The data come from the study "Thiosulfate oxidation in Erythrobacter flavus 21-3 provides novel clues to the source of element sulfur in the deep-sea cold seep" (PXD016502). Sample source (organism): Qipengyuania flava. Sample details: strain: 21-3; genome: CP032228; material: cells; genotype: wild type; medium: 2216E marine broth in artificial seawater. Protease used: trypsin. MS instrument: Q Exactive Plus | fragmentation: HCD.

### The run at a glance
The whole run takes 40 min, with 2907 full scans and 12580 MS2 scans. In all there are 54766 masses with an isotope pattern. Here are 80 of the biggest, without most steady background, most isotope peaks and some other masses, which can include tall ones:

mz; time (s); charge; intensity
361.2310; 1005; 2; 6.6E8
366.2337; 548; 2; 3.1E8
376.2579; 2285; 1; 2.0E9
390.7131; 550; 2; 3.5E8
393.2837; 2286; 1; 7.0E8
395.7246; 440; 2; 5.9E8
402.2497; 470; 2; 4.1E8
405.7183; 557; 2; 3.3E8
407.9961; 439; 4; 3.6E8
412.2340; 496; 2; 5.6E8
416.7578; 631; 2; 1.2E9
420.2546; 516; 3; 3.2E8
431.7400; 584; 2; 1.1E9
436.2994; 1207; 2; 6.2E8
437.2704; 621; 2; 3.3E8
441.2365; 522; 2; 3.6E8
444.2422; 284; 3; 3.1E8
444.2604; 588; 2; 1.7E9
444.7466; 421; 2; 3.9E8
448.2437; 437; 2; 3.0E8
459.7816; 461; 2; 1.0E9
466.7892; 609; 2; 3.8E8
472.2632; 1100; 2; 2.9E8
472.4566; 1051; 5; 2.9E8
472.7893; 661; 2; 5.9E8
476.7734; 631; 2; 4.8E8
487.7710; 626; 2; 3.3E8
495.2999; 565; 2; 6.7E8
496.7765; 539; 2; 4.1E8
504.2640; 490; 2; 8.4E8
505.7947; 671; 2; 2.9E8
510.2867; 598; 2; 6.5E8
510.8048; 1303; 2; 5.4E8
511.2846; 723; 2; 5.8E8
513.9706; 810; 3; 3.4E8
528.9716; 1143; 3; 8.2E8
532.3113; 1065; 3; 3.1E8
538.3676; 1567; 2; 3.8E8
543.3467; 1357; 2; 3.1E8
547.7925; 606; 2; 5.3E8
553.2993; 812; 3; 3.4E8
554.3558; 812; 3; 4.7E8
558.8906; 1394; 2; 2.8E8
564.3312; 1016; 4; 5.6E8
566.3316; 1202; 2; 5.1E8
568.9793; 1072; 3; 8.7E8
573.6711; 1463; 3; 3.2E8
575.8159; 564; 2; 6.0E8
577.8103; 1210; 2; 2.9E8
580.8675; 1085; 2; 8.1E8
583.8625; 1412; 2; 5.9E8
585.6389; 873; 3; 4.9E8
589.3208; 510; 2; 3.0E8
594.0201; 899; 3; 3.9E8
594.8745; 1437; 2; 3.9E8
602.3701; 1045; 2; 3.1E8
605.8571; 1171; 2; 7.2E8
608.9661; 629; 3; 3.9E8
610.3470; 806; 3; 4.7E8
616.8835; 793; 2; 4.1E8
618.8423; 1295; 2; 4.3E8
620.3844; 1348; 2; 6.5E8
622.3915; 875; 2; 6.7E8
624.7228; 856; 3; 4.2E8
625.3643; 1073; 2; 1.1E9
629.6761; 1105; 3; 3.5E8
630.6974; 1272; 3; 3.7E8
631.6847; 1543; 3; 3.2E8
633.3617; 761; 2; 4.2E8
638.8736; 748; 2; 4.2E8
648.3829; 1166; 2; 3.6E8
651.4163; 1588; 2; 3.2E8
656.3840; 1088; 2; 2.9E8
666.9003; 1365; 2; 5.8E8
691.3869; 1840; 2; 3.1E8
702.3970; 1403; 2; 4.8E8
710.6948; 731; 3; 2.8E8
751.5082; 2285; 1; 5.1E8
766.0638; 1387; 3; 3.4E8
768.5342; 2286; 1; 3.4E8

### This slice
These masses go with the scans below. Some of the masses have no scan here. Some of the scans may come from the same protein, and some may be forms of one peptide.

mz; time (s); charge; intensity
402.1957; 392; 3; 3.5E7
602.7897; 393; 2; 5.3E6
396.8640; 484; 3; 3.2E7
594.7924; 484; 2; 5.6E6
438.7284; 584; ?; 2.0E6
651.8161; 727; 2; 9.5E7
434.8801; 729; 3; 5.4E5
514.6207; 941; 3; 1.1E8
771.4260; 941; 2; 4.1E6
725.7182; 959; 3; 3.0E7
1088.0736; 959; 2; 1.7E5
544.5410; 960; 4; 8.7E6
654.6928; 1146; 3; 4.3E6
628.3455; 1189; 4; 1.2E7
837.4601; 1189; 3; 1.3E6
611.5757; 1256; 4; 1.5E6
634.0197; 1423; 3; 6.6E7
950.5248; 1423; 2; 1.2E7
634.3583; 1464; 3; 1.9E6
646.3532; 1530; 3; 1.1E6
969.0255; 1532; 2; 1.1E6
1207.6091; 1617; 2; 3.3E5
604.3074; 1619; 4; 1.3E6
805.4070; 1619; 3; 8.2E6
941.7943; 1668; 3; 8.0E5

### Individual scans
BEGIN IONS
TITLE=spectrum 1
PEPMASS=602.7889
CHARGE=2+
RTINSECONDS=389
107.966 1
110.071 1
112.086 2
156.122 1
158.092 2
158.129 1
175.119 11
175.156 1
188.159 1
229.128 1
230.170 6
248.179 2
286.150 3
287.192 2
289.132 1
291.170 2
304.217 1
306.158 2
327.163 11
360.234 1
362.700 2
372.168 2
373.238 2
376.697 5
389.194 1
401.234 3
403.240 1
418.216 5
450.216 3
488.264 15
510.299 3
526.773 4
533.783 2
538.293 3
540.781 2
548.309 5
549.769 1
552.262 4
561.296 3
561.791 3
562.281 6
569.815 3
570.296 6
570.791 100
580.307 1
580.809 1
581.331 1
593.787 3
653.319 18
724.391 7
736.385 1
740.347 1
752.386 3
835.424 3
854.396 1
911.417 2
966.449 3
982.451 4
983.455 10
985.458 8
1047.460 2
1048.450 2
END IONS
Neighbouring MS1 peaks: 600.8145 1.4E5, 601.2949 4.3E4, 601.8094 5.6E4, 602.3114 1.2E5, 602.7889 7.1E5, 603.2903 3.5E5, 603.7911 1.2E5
Identified fragments:
- imm(H), 110.071
- imm(R-NH3), 112.086
- y1-NH3, 158.092
- y1, 175.119
- whole tag, 230.170
- b1, 287.192
- y2-NH3, 289.132
- y2, 306.158
- b4^2, 327.163
- a2, 373.238
- b5^2, 376.697
- y3-CH4SO, 389.194
- b2, 401.234
- b6^2, 450.216
- y4-CH4SO, 488.264
- a3, 510.299
- b3, 538.293
- y4, 552.262
- p-CH4SO^2, 570.791
- p-H2O^2, 593.787
- b4, 653.319
- a5, 724.391
- y6-CH4SO, 740.347
- b5, 752.386
- b6-CH4SO, 835.424
- y7-CH4SO, 854.396
Peptide matches:
1. [+229.1629]-GNHDVM[+15.9949]MR	99%
Source protein: Aconitate hydratase (acnA, A0A5P6N9M9, Qipengyuania flava)

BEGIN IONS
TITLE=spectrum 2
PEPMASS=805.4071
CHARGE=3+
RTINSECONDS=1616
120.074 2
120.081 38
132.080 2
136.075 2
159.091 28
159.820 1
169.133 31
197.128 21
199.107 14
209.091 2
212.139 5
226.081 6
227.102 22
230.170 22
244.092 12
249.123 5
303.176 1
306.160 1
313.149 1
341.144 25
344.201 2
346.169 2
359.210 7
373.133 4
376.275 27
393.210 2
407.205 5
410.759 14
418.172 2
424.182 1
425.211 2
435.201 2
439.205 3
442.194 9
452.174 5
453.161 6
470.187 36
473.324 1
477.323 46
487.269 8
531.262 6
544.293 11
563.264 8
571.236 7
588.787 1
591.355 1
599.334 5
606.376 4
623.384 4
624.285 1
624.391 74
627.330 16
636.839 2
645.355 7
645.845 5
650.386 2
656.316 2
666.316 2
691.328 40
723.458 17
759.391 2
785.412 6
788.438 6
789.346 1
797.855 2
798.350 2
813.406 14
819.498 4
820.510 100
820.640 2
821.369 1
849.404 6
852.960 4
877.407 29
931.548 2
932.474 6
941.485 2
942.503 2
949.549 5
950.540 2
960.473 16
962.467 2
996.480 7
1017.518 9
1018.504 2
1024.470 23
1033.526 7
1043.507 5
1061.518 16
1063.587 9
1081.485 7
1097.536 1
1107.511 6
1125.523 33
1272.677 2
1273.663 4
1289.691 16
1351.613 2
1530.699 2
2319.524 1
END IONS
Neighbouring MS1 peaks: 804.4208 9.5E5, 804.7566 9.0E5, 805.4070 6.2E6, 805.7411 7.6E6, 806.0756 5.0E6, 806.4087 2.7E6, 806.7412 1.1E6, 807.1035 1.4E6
Identified fragments:
- imm(F), 120.081
- imm(W), 159.091
- internal PV-CO, 169.133
- internal PV, 197.128
- internal TP, 199.107
- internal PE-H2O, 209.091
- internal EN-H2O, 226.081
- internal PE, 227.102
- whole tag, 230.170
- internal EN, 244.092
- internal FT, 249.123
- internal PEN, 341.144
- b1, 359.210
- internal ENE, 373.133
- y1, 376.275
- y5^2, 410.759
- internal WFT, 435.201
- internal TPEN, 442.194
- internal PENE, 470.187
- y2, 477.323
- b2, 487.269
- b3, 544.293
- y3-H2O, 606.376
- y3, 624.391
- b4-CH4SO, 627.330
- y9-NH3^2, 636.839
- y9^2, 645.355
- b4, 691.328
- y4, 723.458
- b5-CH4SO, 813.406
- y5, 820.510
- b5, 877.407
- y6-H2O, 931.548
- y6, 949.549
- b6-CH4SO, 960.473
- a6, 996.480
- b6, 1024.470
- b7-CH4SO, 1061.518
- y7, 1063.587
- b7-H2O, 1107.511
- b7, 1125.523
- y9-NH3, 1272.677
- y9, 1289.691
- b9, 1351.613
- b11-CH4SO, 1530.699
Peptide matches:
1. [+229.1629]-EQGM[+15.9949]WFTPENEPVFTK[+229.1629]	99%
Source protein: Aconitate hydratase (acnA, A0A5P6N9M9, Qipengyuania flava)

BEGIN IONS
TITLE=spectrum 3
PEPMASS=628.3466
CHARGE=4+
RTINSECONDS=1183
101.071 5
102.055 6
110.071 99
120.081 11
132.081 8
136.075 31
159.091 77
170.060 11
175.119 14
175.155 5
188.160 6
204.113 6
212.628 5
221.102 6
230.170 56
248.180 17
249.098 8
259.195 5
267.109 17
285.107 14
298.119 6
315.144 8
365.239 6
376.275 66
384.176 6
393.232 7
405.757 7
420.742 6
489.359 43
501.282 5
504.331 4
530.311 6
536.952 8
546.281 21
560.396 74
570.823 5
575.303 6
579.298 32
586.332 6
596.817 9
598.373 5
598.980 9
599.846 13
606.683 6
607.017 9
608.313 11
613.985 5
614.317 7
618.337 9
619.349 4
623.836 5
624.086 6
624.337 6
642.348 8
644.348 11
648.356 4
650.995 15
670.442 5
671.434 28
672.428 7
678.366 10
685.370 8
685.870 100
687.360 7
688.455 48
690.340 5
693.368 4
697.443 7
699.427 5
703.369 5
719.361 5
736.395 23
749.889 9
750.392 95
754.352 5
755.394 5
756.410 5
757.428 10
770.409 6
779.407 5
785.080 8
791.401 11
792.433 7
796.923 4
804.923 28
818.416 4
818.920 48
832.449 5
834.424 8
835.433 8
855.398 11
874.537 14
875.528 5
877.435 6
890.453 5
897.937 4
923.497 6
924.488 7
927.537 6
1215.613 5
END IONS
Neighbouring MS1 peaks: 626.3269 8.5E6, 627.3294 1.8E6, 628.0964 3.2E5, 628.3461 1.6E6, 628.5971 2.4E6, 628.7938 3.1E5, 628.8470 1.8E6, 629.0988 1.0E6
Identified fragments:
- imm(Q), 101.071
- imm(E), 102.055
- imm(H), 110.071
- imm(Y), 136.075
- imm(W), 159.091
- whole tag, 230.170
- internal EH-H2O, 249.098
- internal EH, 267.109
- internal WQ, 315.144
- a1, 365.239
- y1, 376.275
- b1, 393.232
- y2, 489.359
- internal K[+229.1629]GD, 530.311
- b10^3, 546.281
- y3, 560.396
- y7^2, 570.823
- b3, 579.298
- b6^2, 599.846
- b11^3, 608.313
- b7-H2O^2, 619.349
- p-NH3^4, 624.086
- p-NH3^4 13C, 624.337
- b12^3, 650.995
- y4-H2O, 670.442
- y4-NH3, 671.434
- b4, 678.366
- b8^2, 685.870
- y4, 688.455
- b9^2, 750.392
- b10^2, 818.920
- y5, 874.537
Peptide matches:
1. [+229.1629]-YADVYK[+229.1629]GDEHWQAIK[+229.1629]	99%
Source protein: Aconitate hydratase (acnA, A0A5P6N9M9, Qipengyuania flava)

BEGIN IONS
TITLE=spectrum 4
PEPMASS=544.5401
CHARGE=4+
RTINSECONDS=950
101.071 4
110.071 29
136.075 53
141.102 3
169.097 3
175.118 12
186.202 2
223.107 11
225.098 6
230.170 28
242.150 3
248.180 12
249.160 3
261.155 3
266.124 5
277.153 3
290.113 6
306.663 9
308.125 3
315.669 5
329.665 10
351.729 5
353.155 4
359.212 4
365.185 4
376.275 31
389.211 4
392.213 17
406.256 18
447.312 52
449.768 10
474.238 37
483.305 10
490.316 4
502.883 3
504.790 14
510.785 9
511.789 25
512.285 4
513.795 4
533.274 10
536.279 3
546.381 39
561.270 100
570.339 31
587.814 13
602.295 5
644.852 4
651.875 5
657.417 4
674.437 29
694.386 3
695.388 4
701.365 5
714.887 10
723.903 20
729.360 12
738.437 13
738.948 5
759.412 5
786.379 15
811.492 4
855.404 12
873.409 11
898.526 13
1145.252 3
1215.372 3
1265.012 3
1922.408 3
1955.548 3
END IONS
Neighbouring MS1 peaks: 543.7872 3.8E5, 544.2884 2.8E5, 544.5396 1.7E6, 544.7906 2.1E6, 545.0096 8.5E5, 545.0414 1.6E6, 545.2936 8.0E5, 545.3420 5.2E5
Identified fragments:
- imm(Q), 101.071
- imm(H), 110.071
- imm(Y), 136.075
- internal PA-CO, 141.102
- internal PA, 169.097
- internal SH, 225.098
- whole tag, 230.170
- internal LQ, 242.150
- internal YL-CO, 249.160
- internal HQ, 266.124
- internal YL, 277.153
- internal GSY-H2O, 290.113
- internal GSY, 308.125
- internal QSH, 353.155
- b1, 359.212
- y1, 376.275
- y5^2, 406.256
- y2, 447.312
- y6^2, 449.768
- b2, 474.238
- y7-H2O^2, 504.790
- y7^2, 513.795
- a3, 533.274
- y3, 546.381
- b3, 561.270
- y8^2, 570.339
- y9^2, 651.875
- y4-NH3, 657.417
- y4, 674.437
- y10^2, 695.388
- a5, 701.365
- y11-H2O^2, 714.887
- y11^2, 723.903
- b5, 729.360
- y12^2, 759.412
- b6, 786.379
- y5, 811.492
- b7-H2O, 855.404
- b7, 873.409
- y6, 898.526
Peptide matches:
1. [+229.1629]-EDSPAGSYLQSHQVAK[+229.1629]	99%
Source protein: Aconitate hydratase (acnA, A0A5P6N9M9, Qipengyuania flava)

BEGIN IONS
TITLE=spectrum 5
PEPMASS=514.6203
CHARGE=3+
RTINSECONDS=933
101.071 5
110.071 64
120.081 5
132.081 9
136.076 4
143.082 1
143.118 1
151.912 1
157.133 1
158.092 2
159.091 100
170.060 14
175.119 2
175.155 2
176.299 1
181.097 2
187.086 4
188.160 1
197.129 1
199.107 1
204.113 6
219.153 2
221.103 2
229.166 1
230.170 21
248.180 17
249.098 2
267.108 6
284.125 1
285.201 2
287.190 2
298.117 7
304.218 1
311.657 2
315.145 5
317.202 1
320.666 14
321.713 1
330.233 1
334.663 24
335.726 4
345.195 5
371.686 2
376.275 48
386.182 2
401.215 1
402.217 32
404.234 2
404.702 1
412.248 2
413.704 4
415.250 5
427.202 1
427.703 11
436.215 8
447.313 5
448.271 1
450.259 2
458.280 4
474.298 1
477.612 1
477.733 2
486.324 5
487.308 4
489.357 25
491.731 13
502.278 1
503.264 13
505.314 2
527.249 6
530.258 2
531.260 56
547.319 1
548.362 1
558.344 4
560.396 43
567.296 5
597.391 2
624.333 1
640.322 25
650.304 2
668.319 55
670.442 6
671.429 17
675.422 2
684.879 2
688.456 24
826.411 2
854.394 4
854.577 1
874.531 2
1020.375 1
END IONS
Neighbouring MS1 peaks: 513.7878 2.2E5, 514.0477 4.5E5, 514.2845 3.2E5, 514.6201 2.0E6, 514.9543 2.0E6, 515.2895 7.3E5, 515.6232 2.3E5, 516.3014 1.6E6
Relative to scan 3, this peptide measures about 968.52 Da lighter. The peaks in common include that scan's y1, y2, y3, y4 and y5. Shifted by that mass, divided by the ion's charge: scan 3's b10^2 to 334.663 (b4^2 here).
Identified fragments:
- imm(Q), 101.071
- imm(H), 110.071
- imm(W), 159.091
- whole tag, 230.170
- internal EH-H2O, 249.098
- internal EH, 267.108
- b1, 287.190
- internal WQ, 315.145
- b4^2, 334.663
- y1, 376.275
- internal WQA, 386.182
- b2, 402.217
- b5^2, 427.703
- y2, 489.357
- b6^2, 491.731
- a3, 503.264
- b7^2, 527.249
- b3, 531.260
- y3, 560.396
- a4, 640.322
- b4-H2O, 650.304
- b4, 668.319
- y4-H2O, 670.442
- y4-NH3, 671.429
- y4, 688.456
- b5, 854.394
- y5, 874.531
Peptide matches:
1. [+229.1629]-GDEHWQAIK[+229.1629]	99%
Source protein: Aconitate hydratase (acnA, A0A5P6N9M9, Qipengyuania flava)

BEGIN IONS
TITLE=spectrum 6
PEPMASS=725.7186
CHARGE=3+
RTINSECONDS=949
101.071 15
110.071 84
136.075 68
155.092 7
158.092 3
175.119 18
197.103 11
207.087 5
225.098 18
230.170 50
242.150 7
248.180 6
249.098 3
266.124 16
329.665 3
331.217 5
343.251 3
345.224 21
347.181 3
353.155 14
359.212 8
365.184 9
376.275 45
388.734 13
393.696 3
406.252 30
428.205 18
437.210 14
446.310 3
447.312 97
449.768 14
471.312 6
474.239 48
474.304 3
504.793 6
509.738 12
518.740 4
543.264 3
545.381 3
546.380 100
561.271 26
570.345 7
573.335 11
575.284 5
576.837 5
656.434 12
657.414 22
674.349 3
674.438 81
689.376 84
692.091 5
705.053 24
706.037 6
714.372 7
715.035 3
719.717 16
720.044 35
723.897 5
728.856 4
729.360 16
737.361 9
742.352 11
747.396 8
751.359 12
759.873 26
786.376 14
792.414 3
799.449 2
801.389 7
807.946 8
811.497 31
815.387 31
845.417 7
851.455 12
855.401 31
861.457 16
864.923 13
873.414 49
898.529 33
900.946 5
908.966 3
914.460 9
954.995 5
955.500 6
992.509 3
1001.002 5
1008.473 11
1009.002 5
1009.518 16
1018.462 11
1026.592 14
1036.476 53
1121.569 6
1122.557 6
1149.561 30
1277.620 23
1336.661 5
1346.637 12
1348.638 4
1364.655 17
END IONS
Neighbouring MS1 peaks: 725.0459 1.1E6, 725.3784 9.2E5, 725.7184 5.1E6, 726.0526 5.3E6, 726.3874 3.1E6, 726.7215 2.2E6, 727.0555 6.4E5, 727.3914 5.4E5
The same neutral mass as scan 4, at another charge and at about the same time. Recurring here: scan 4's y3, y4, y5, y5^2, y6, y6^2, y8^2 and y11^2.
Identified fragments:
- imm(Q), 101.071
- imm(H), 110.071
- imm(Y), 136.075
- internal SH-CO, 197.103
- internal SH-H2O, 207.087
- internal SH, 225.098
- whole tag, 230.170
- internal LQ, 242.150
- internal HQ, 266.124
- a1, 331.217
- internal QSH, 353.155
- b1, 359.212
- y1, 376.275
- y5^2, 406.252
- y2, 447.312
- y6^2, 449.768
- b2, 474.239
- y7-H2O^2, 504.793
- b3-H2O, 543.264
- y3, 546.380
- b3, 561.271
- y8^2, 570.345
- y4-NH3, 657.414
- y4, 674.438
- p-H2O^3, 719.717
- p-NH3^3, 720.044
- y11^2, 723.897
- b5, 729.360
- b12-H2O^2, 742.352
- b12^2, 751.359
- b6, 786.376
- y13^2, 807.946
- y5, 811.497
- b13^2, 815.387
- a7, 845.417
- y14^2, 851.455
- b7-H2O, 855.401
- b14^2, 864.923
- b7, 873.414
- y6, 898.529
- y15^2, 908.966
- b8-H2O, 1018.462
- y7, 1026.592
- b8, 1036.476
- a9, 1121.569
- b9, 1149.561
- b10, 1277.620
- a11, 1336.661
- b11-H2O, 1346.637
- b11, 1364.655
Peptide matches:
1. [+229.1629]-EDSPAGSYLQSHQVAK[+229.1629]	99%
Source protein: Aconitate hydratase (acnA, A0A5P6N9M9, Qipengyuania flava)

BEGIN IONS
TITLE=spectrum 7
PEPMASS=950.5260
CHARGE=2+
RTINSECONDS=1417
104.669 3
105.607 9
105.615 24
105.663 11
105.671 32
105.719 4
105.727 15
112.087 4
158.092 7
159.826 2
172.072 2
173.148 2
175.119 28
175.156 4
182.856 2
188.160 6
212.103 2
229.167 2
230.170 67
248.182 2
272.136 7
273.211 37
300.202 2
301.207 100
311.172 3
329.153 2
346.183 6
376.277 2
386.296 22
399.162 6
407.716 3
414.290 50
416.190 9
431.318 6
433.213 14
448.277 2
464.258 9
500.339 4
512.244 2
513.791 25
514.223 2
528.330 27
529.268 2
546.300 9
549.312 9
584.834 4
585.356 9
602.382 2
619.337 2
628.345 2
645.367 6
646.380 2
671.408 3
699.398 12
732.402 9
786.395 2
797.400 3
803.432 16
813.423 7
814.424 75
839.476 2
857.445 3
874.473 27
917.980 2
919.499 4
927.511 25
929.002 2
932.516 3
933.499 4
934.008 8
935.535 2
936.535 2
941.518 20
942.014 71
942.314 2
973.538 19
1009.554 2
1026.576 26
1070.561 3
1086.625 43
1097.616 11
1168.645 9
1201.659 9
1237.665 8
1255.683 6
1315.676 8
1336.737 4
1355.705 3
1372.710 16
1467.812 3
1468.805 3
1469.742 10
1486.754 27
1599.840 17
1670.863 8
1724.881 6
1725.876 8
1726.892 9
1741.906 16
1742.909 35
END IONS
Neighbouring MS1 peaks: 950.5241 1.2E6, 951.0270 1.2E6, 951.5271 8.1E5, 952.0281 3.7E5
Identified fragments:
- imm(R-NH3), 112.087
- y1-NH3, 158.092
- internal NG, 172.072
- y1, 175.119
- whole tag, 230.170
- y2-NH3, 272.136
- a1, 273.211
- b1, 301.207
- y3-NH3, 329.153
- y3, 346.183
- a2, 386.296
- b2, 414.290
- y4-NH3, 416.190
- y4, 433.213
- a3, 500.339
- b3, 528.330
- y5-NH3, 529.268
- y5, 546.300
- b4, 585.356
- y6-NH3, 628.345
- y6, 645.367
- b5, 699.398
- y7, 732.402
- y8-NH3, 786.395
- b6-NH3, 797.400
- y8, 803.432
- b6, 814.424
- y9-NH3, 857.445
- y9, 874.473
- b7, 927.511
- p-H2O^2, 941.518
- p-NH3^2, 942.014
- y10, 973.538
- b8-NH3, 1009.554
- b8, 1026.576
- y11, 1086.625
- b9, 1097.616
- b10, 1168.645
- y12, 1201.659
- b11-H2O, 1237.665
- b11, 1255.683
- y13, 1315.676
- b12-H2O, 1336.737
- y14-NH3, 1355.705
- y14, 1372.710
- b13, 1467.812
- b13 13C, 1468.805
- y15-NH3, 1469.742
- y15, 1486.754
- y16, 1599.840
Peptide matches:
1. [+229.1629]-AINGNDIVAASVLSGNR	99%
Source protein: Aconitate hydratase (acnA, A0A5P6N9M9, Qipengyuania flava)

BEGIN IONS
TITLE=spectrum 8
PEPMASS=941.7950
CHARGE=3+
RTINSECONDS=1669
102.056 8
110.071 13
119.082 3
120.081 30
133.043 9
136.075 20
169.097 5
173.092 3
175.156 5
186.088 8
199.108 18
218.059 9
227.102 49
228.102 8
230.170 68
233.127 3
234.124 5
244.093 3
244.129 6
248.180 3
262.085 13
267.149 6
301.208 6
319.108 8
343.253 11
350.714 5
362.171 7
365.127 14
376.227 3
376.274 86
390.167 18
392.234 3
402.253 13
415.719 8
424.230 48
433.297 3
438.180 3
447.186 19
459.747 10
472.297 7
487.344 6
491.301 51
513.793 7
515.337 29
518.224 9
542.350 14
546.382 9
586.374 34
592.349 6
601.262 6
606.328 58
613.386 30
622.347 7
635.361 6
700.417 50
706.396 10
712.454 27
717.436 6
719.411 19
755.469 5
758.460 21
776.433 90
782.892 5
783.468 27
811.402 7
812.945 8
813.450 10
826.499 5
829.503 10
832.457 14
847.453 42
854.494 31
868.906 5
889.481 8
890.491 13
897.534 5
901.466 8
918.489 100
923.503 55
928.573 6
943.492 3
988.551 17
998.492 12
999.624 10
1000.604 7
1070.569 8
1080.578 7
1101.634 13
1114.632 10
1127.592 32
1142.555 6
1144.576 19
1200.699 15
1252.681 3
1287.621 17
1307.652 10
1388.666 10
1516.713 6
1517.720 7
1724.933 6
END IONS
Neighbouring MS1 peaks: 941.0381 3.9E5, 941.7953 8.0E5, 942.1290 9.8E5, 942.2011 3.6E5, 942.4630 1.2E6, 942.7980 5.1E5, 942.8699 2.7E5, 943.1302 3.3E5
Identified fragments:
- imm(E), 102.056
- imm(F), 120.081
- imm(C(cam)), 133.043
- imm(Y), 136.075
- internal AP, 169.097
- internal AT, 173.092
- internal AN, 186.088
- internal PE-CO, 199.108
- internal C[+57.0215]G, 218.059
- internal PE, 227.102
- whole tag, 230.170
- internal NM[+15.9949], 262.085
- b1, 301.208
- internal TC[+57.0215]G, 319.108
- internal C[+57.0215]GF, 365.127
- y1, 376.274
- internal PEY, 390.167
- b2, 402.253
- internal PEYG, 447.186
- a3, 487.344
- y2, 491.301
- b3, 515.337
- internal PEYGA, 518.224
- b4, 586.374
- y3, 606.328
- b5, 700.417
- y4, 719.411
- y5, 776.433
- b6, 847.453
- b7-CH4SO, 854.494
- a7, 890.491
- b7-NH3, 901.466
- b7, 918.489
- y6, 923.503
- y7, 1070.569
- b9-CH4SO, 1080.578
- y8, 1127.592
- b9, 1144.576
- y9, 1287.621
- b10, 1307.652
- y10, 1388.666
- y12, 1516.713
- y12 13C, 1517.720
Peptide matches:
1. [+229.1629]-ATIANM[+15.9949]APEYGATC[+57.0215]GFFGIDDK[+229.1629]	99%
Source protein: Aconitate hydratase (acnA, A0A5P6N9M9, Qipengyuania flava)

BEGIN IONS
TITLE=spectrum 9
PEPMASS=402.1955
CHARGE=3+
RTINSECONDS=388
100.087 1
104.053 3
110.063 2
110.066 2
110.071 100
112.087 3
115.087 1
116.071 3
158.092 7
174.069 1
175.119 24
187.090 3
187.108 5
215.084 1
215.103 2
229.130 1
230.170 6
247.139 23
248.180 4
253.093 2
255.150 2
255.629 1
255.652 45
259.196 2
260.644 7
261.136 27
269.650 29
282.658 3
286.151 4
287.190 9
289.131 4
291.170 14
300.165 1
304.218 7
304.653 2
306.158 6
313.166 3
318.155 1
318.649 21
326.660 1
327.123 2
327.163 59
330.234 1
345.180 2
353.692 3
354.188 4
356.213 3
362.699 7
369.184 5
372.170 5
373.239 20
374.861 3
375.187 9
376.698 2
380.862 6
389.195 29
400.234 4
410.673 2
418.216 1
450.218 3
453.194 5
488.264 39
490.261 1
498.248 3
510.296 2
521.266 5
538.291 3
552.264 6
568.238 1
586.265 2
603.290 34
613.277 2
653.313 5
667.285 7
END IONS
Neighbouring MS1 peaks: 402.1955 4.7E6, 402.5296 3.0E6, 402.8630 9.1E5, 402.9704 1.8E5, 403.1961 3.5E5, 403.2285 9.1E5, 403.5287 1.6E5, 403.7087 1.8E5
The same neutral mass as scan 1, in a different charge state and at about the same time. Recurring here: scan 1's b3, b4, b4^2, b5^2, b6^2, y1, y2 and y4.
Identified fragments:
- imm(M), 104.053
- imm(H), 110.071
- imm(R-NH3), 112.087
- y1-NH3, 158.092
- y1, 175.119
- internal DV-CO, 187.108
- internal DV, 215.103
- whole tag, 230.170
- internal HD, 253.093
- a1, 259.196
- b3-H2O^2, 260.644
- b3-NH3^2, 261.136
- b3^2, 269.650
- b1, 287.190
- y2-NH3, 289.131
- y2, 306.158
- b4-H2O^2, 318.155
- b4-NH3^2, 318.649
- b4^2, 327.163
- a2, 373.239
- b5^2, 376.698
- p-CH4SO^3, 380.862
- y3-CH4SO, 389.195
- b6^2, 450.218
- y3, 453.194
- y4-CH4SO, 488.264
- a3, 510.296
- b3-NH3, 521.266
- b3, 538.291
- y4, 552.264
- y5-CH4SO, 603.290
- b4, 653.313
- y5, 667.285
Peptide matches:
1. [+229.1629]-GNHDVM[+15.9949]MR	99%
Source protein: Aconitate hydratase (acnA, A0A5P6N9M9, Qipengyuania flava)

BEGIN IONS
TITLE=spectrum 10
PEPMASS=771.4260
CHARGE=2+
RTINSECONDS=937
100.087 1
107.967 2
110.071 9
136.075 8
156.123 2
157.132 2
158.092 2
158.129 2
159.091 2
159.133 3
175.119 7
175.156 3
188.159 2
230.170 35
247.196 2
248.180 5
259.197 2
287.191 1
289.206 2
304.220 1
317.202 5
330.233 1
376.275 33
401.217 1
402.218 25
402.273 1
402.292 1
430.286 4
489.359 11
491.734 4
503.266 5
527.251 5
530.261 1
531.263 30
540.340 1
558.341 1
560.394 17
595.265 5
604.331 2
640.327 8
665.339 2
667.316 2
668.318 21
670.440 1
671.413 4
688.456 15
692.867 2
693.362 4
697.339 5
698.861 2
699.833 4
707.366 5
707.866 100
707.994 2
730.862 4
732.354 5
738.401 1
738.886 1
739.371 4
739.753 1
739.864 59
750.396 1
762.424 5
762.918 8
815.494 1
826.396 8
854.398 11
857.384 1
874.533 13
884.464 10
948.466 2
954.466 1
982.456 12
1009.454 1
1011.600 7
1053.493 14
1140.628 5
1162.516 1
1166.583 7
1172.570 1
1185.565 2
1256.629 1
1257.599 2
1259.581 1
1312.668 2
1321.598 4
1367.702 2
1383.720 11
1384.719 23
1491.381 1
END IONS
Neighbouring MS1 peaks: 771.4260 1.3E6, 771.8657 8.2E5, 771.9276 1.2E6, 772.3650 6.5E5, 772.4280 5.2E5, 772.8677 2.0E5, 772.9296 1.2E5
The same neutral mass as scan 5, at another charge and at about the same time. Shared peaks include scan 5's b5, b6^2, b7^2, y1, y2, y3, y4 and y5.
Identified fragments:
- imm(H), 110.071
- imm(W), 159.091
- whole tag, 230.170
- a1, 259.197
- b1, 287.191
- y1, 376.275
- b2, 402.218
- y2, 489.359
- b6^2, 491.734
- a3, 503.266
- b7^2, 527.251
- b3, 531.263
- y3, 560.394
- a4, 640.327
- b4, 668.318
- y4-H2O, 670.440
- y4, 688.456
- p-H2O^2, 762.424
- p-NH3^2, 762.918
- b5, 854.398
- y5, 874.533
- a6, 954.466
- b6, 982.456
- y6, 1011.600
- b7, 1053.493
- y7, 1140.628
- b8, 1166.583
Peptide matches:
1. [+229.1629]-GDEHWQAIK[+229.1629]	99%
Source protein: Aconitate hydratase (acnA, A0A5P6N9M9, Qipengyuania flava)

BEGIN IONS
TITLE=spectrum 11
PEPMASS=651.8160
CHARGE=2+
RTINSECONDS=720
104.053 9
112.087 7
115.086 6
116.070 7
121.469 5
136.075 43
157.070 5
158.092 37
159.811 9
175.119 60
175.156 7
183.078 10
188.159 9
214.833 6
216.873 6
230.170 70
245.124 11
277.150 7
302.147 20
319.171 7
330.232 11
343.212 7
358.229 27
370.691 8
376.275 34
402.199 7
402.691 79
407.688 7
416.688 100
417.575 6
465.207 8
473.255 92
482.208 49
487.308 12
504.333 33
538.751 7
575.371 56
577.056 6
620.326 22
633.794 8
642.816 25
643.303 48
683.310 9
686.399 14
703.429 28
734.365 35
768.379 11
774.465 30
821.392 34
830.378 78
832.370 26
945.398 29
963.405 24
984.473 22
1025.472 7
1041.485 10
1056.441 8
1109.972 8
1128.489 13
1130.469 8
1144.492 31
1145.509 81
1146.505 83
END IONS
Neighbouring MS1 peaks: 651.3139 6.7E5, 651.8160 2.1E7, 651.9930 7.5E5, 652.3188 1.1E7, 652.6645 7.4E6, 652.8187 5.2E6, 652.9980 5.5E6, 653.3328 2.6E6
Identified fragments:
- imm(R-NH3), 112.087
- imm(Y), 136.075
- y1-NH3, 158.092
- y1, 175.119
- whole tag, 230.170
- y2-NH3, 245.124
- y3-NH3, 302.147
- y3, 319.171
- a1, 330.232
- b1, 358.229
- y4-NH3, 465.207
- b2, 473.255
- b3, 620.326
- p-H2O^2, 642.816
- p-NH3^2, 643.303
- y6, 683.310
- b4, 734.365
- b5, 821.392
- y7, 830.378
- y8, 945.398
- b6, 984.473
- b7, 1041.485
Peptide matches:
1. [+229.1629]-QDFNSYGSR	99%
Source protein: Aconitate hydratase (acnA, A0A5P6N9M9, Qipengyuania flava)

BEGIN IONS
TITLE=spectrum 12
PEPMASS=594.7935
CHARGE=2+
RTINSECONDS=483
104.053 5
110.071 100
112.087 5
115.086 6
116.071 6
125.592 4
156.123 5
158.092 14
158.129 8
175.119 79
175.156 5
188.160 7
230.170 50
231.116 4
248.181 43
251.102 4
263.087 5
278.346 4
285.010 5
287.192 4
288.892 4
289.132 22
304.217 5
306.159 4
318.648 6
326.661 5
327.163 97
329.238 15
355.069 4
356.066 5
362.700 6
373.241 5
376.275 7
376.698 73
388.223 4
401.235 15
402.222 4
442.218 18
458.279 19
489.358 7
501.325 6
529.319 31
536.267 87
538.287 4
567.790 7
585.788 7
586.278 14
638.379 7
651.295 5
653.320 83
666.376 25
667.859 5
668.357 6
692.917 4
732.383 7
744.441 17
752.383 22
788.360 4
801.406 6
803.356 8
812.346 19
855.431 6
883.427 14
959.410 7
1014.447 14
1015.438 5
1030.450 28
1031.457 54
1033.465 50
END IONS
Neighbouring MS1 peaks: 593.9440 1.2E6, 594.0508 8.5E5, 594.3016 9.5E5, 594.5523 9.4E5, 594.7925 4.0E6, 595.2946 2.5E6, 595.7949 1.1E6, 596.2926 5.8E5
Compared with scan 1, this peptide measures about 15.99 Da lighter. Shared peaks include that scan's b2, b3, b4, b4^2, b5, b5^2, y1 and y2. Shifted by that mass, divided by the ion's charge: scan 1's b6^2 to 442.218, y4 to 536.267.
Identified fragments:
- imm(M), 104.053
- imm(H), 110.071
- imm(R-NH3), 112.087
- y1-NH3, 158.092
- y1, 175.119
- whole tag, 230.170
- internal VM, 231.116
- internal MM, 263.087
- b1, 287.192
- y2-NH3, 289.132
- y2, 306.159
- b4-NH3^2, 318.648
- b4^2, 327.163
- a2, 373.241
- b5^2, 376.698
- b2, 401.235
- b6^2, 442.218
- y4, 536.267
- b3, 538.287
- p-H2O^2, 585.788
- p-NH3^2, 586.278
- y5, 651.295
- b4, 653.320
- b5, 752.383
- a6, 855.431
- b6, 883.427
Peptide matches:
1. [+229.1629]-GNHDVMMR	99%
Source protein: Aconitate hydratase (acnA, A0A5P6N9M9, Qipengyuania flava)

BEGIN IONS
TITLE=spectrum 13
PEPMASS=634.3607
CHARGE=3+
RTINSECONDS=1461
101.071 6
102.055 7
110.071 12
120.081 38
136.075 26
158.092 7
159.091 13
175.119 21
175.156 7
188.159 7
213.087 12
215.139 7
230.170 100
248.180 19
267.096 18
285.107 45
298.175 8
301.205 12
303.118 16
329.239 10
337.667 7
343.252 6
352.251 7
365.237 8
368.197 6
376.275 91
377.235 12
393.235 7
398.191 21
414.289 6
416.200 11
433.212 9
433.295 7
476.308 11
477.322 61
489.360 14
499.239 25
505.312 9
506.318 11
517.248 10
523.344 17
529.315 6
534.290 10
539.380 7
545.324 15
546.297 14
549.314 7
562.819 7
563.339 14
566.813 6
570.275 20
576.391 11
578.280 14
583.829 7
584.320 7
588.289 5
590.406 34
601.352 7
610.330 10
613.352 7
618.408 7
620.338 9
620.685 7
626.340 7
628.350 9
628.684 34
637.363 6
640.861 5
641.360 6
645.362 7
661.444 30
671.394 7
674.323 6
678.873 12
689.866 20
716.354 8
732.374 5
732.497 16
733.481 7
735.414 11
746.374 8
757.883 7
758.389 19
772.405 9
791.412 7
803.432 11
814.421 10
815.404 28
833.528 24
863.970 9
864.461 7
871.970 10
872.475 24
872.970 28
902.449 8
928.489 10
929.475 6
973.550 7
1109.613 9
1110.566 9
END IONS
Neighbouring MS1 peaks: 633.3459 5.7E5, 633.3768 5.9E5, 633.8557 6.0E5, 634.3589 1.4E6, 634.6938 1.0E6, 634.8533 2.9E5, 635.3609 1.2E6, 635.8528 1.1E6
Relative to scan 7, the neutral mass is about 1.02 Da heavier. The peaks in common include scan 7's b1, b2, y1, y4, y5, y6 and y8.
Identified fragments:
- y1-NH3, 158.092
- y1, 175.119
- whole tag, 230.170
- b1, 301.205
- b2, 414.289
- y4, 433.212
- b3, 529.315
- y5, 546.297
- y6, 645.362
- y8, 803.432
- b6, 815.404
- b7, 928.489
Peptide matches:
1. [+229.1629]-AIN[+0.9840]GNDIVAASVLSGNR	80%
Source protein: Aconitate hydratase (acnA, A0A5P6N9M9, Qipengyuania flava), if the peptide is right

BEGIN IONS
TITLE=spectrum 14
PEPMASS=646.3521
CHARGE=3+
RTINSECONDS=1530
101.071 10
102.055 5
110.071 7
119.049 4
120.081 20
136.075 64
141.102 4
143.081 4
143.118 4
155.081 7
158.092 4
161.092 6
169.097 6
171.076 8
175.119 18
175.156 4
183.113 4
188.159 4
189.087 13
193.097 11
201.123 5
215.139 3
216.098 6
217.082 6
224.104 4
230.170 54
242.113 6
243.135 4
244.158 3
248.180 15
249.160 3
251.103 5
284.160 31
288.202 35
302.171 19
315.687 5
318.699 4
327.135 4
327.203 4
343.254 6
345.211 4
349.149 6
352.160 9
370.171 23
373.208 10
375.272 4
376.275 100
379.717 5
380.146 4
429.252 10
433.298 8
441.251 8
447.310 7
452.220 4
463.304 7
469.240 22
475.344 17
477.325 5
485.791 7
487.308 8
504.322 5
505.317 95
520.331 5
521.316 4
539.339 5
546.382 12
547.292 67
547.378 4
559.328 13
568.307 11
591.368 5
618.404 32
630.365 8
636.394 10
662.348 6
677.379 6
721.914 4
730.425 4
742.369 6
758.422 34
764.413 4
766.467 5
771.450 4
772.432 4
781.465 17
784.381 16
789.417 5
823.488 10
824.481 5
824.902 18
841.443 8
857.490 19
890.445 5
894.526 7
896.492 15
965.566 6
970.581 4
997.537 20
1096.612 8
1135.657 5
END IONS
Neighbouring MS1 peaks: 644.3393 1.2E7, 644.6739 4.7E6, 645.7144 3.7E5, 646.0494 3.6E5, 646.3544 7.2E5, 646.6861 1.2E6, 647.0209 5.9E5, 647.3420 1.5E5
Identified fragments:
- imm(Q), 101.071
- imm(E), 102.055
- imm(Y), 136.075
- a2, 161.092
- b2-H2O, 171.076
- b2, 189.087
- internal PGS-H2O, 224.104
- whole tag, 230.170
- internal PGS, 242.113
- y2-H2O^2, 244.158
- b3-H2O, 284.160
- b3, 302.171
- internal QVV, 327.203
- a4, 345.211
- internal PGSQ, 370.171
- b4, 373.208
- y1, 376.275
- internal TDY, 380.146
- internal PGSQV, 469.240
- y2-H2O, 487.308
- y2, 505.317
- internal PGSQVV, 568.307
- y3, 618.404
- b8, 742.369
- y4, 781.465
- b9, 841.443
- y5, 896.492
- y6, 997.537
- y7, 1096.612
Peptide matches:
1. TSLAPGSQVVTDYLEK[+229.1629]	99%
Source protein: Aconitate hydratase (acnA, A0A5P6N9M9, Qipengyuania flava)

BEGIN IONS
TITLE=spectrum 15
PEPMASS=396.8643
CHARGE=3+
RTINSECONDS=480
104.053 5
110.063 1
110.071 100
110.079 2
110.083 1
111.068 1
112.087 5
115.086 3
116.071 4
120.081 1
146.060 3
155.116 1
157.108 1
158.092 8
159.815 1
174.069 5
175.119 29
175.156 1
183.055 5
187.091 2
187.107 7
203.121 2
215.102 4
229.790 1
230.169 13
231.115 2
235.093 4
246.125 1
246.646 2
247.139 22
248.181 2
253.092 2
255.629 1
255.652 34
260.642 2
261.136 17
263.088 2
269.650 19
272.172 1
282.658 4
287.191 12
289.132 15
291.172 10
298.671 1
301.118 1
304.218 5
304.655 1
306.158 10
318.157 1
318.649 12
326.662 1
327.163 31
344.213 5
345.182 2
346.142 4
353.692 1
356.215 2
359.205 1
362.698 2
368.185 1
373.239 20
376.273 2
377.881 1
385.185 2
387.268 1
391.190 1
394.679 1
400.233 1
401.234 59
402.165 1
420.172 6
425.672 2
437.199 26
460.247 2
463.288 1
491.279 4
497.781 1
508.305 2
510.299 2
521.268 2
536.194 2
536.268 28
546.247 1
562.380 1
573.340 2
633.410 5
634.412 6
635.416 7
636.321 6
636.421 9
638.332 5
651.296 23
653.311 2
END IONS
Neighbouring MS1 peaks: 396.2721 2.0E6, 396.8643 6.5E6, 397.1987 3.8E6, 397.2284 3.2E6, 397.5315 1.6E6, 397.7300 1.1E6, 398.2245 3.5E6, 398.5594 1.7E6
The same neutral mass as scan 12, in a different charge state and at about the same time. Shared peaks include that scan's b1, b2, b4^2, y1, y2, y4 and y5.
Identified fragments:
- imm(M), 104.053
- imm(H), 110.071
- imm(R-NH3), 112.087
- y1-H2O, 157.108
- y1-NH3, 158.092
- y1, 175.119
- internal DV-CO, 187.107
- internal VM-CO, 203.121
- internal DV, 215.102
- whole tag, 230.169
- internal VM, 231.115
- internal MM-CO, 235.093
- internal HD, 253.092
- b3-H2O^2, 260.642
- b3-NH3^2, 261.136
- internal MM, 263.088
- b3^2, 269.650
- b1, 287.191
- y2-NH3, 289.132
- y2, 306.158
- b4-H2O^2, 318.157
- b4-NH3^2, 318.649
- b4^2, 327.163
- internal DVM, 346.142
- b5-NH3^2, 368.185
- a2, 373.239
- p-NH3^3, 391.190
- y6^2, 394.679
- b2, 401.234
- y3-NH3, 420.172
- y3, 437.199
- a3, 510.299
- b3-NH3, 521.268
- y4, 536.268
- y5, 651.296
Peptide matches:
1. [+229.1629]-GNHDVMMR	99%
Source protein: Aconitate hydratase (acnA, A0A5P6N9M9, Qipengyuania flava)

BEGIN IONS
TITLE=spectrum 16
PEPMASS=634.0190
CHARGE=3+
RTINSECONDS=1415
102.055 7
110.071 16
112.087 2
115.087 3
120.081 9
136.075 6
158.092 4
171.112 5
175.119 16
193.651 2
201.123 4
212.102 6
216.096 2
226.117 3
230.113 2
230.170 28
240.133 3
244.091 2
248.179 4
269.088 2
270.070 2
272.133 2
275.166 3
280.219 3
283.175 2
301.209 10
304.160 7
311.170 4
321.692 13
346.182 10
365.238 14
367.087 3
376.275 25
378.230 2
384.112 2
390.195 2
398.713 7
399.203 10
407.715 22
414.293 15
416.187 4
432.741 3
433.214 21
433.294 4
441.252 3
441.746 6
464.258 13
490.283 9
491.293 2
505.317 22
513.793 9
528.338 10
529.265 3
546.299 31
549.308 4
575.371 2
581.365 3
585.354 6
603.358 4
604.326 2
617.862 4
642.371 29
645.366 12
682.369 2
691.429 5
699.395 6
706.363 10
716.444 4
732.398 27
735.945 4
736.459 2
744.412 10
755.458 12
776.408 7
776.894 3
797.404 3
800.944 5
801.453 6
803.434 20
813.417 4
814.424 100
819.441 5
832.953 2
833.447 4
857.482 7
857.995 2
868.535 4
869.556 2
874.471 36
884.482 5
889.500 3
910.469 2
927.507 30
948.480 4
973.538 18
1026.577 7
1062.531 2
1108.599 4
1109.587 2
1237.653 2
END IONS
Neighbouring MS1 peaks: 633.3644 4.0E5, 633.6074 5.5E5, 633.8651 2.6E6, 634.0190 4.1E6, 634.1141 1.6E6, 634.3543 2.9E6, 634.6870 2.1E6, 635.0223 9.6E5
The same neutral mass as scan 7, in a different charge state and at about the same time. Recurring here: scan 7's y3, y4, y5, y6, y7, y8, y9 and y10.
Identified fragments:
- imm(R-NH3), 112.087
- y1-NH3, 158.092
- internal VA, 171.112
- y1, 175.119
- internal LS, 201.123
- internal AAS-H2O, 212.102
- internal AAS, 230.113
- whole tag, 230.170
- y2-NH3, 272.133
- b1, 301.209
- y3, 346.182
- b2, 414.293
- y4-NH3, 416.187
- y4, 433.214
- b3, 528.338
- y5, 546.299
- b4, 585.354
- y6, 645.366
- b5-NH3, 682.369
- b5, 699.395
- y7, 732.398
- b6-NH3, 797.404
- y8, 803.434
- b6, 814.424
- y9, 874.471
- b7, 927.507
- y10, 973.538
- b8, 1026.577
Peptide matches:
1. [+229.1629]-AINGNDIVAASVLSGNR	99%
Source protein: Aconitate hydratase (acnA, A0A5P6N9M9, Qipengyuania flava)

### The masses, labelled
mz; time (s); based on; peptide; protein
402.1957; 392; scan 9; [+229.1629]-GNHDVM[+15.9949]MR; acnA
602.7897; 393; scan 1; [+229.1629]-GNHDVM[+15.9949]MR; acnA
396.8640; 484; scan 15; [+229.1629]-GNHDVMMR; acnA
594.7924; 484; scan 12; [+229.1629]-GNHDVMMR; acnA
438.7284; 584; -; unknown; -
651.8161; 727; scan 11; [+229.1629]-QDFNSYGSR; acnA
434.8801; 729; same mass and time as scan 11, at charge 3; [+229.1629]-QDFNSYGSR; acnA
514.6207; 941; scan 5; [+229.1629]-GDEHWQAIK[+229.1629]; acnA
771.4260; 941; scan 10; [+229.1629]-GDEHWQAIK[+229.1629]; acnA
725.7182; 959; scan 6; [+229.1629]-EDSPAGSYLQSHQVAK[+229.1629]; acnA
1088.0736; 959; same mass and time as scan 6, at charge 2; [+229.1629]-EDSPAGSYLQSHQVAK[+229.1629]; acnA
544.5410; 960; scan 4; [+229.1629]-EDSPAGSYLQSHQVAK[+229.1629]; acnA
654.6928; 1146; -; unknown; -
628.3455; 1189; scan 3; [+229.1629]-YADVYK[+229.1629]GDEHWQAIK[+229.1629]; acnA
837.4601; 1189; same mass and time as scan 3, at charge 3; [+229.1629]-YADVYK[+229.1629]GDEHWQAIK[+229.1629]; acnA
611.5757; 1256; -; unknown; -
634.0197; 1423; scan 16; [+229.1629]-AINGNDIVAASVLSGNR; acnA
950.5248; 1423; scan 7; [+229.1629]-AINGNDIVAASVLSGNR; acnA
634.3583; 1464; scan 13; [+229.1629]-AIN[+0.9840]GNDIVAASVLSGNR (uncertain); acnA, if the peptide is right
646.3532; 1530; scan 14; TSLAPGSQVVTDYLEK[+229.1629]; acnA
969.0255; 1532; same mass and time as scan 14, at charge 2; TSLAPGSQVVTDYLEK[+229.1629]; acnA
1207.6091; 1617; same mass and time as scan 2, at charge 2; [+229.1629]-EQGM[+15.9949]WFTPENEPVFTK[+229.1629]; acnA
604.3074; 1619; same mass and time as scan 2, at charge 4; [+229.1629]-EQGM[+15.9949]WFTPENEPVFTK[+229.1629]; acnA
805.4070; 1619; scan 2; [+229.1629]-EQGM[+15.9949]WFTPENEPVFTK[+229.1629]; acnA
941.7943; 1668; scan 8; [+229.1629]-ATIANM[+15.9949]APEYGATC[+57.0215]GFFGIDDK[+229.1629]; acnA

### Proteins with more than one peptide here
- Scans 1, 2, 3, 4, 5, 6, 7, 8, 9, 10, 11, 12, 14, 15 and 16: 9 peptides of Aconitate hydratase (acnA, A0A5P6N9M9, Qipengyuania flava). These scans cover residues 305-326, 350-365, 467-482, 518-534, 611-625, 686-710 and 712-719 of its 891 residues. Scan 13 may belong here too.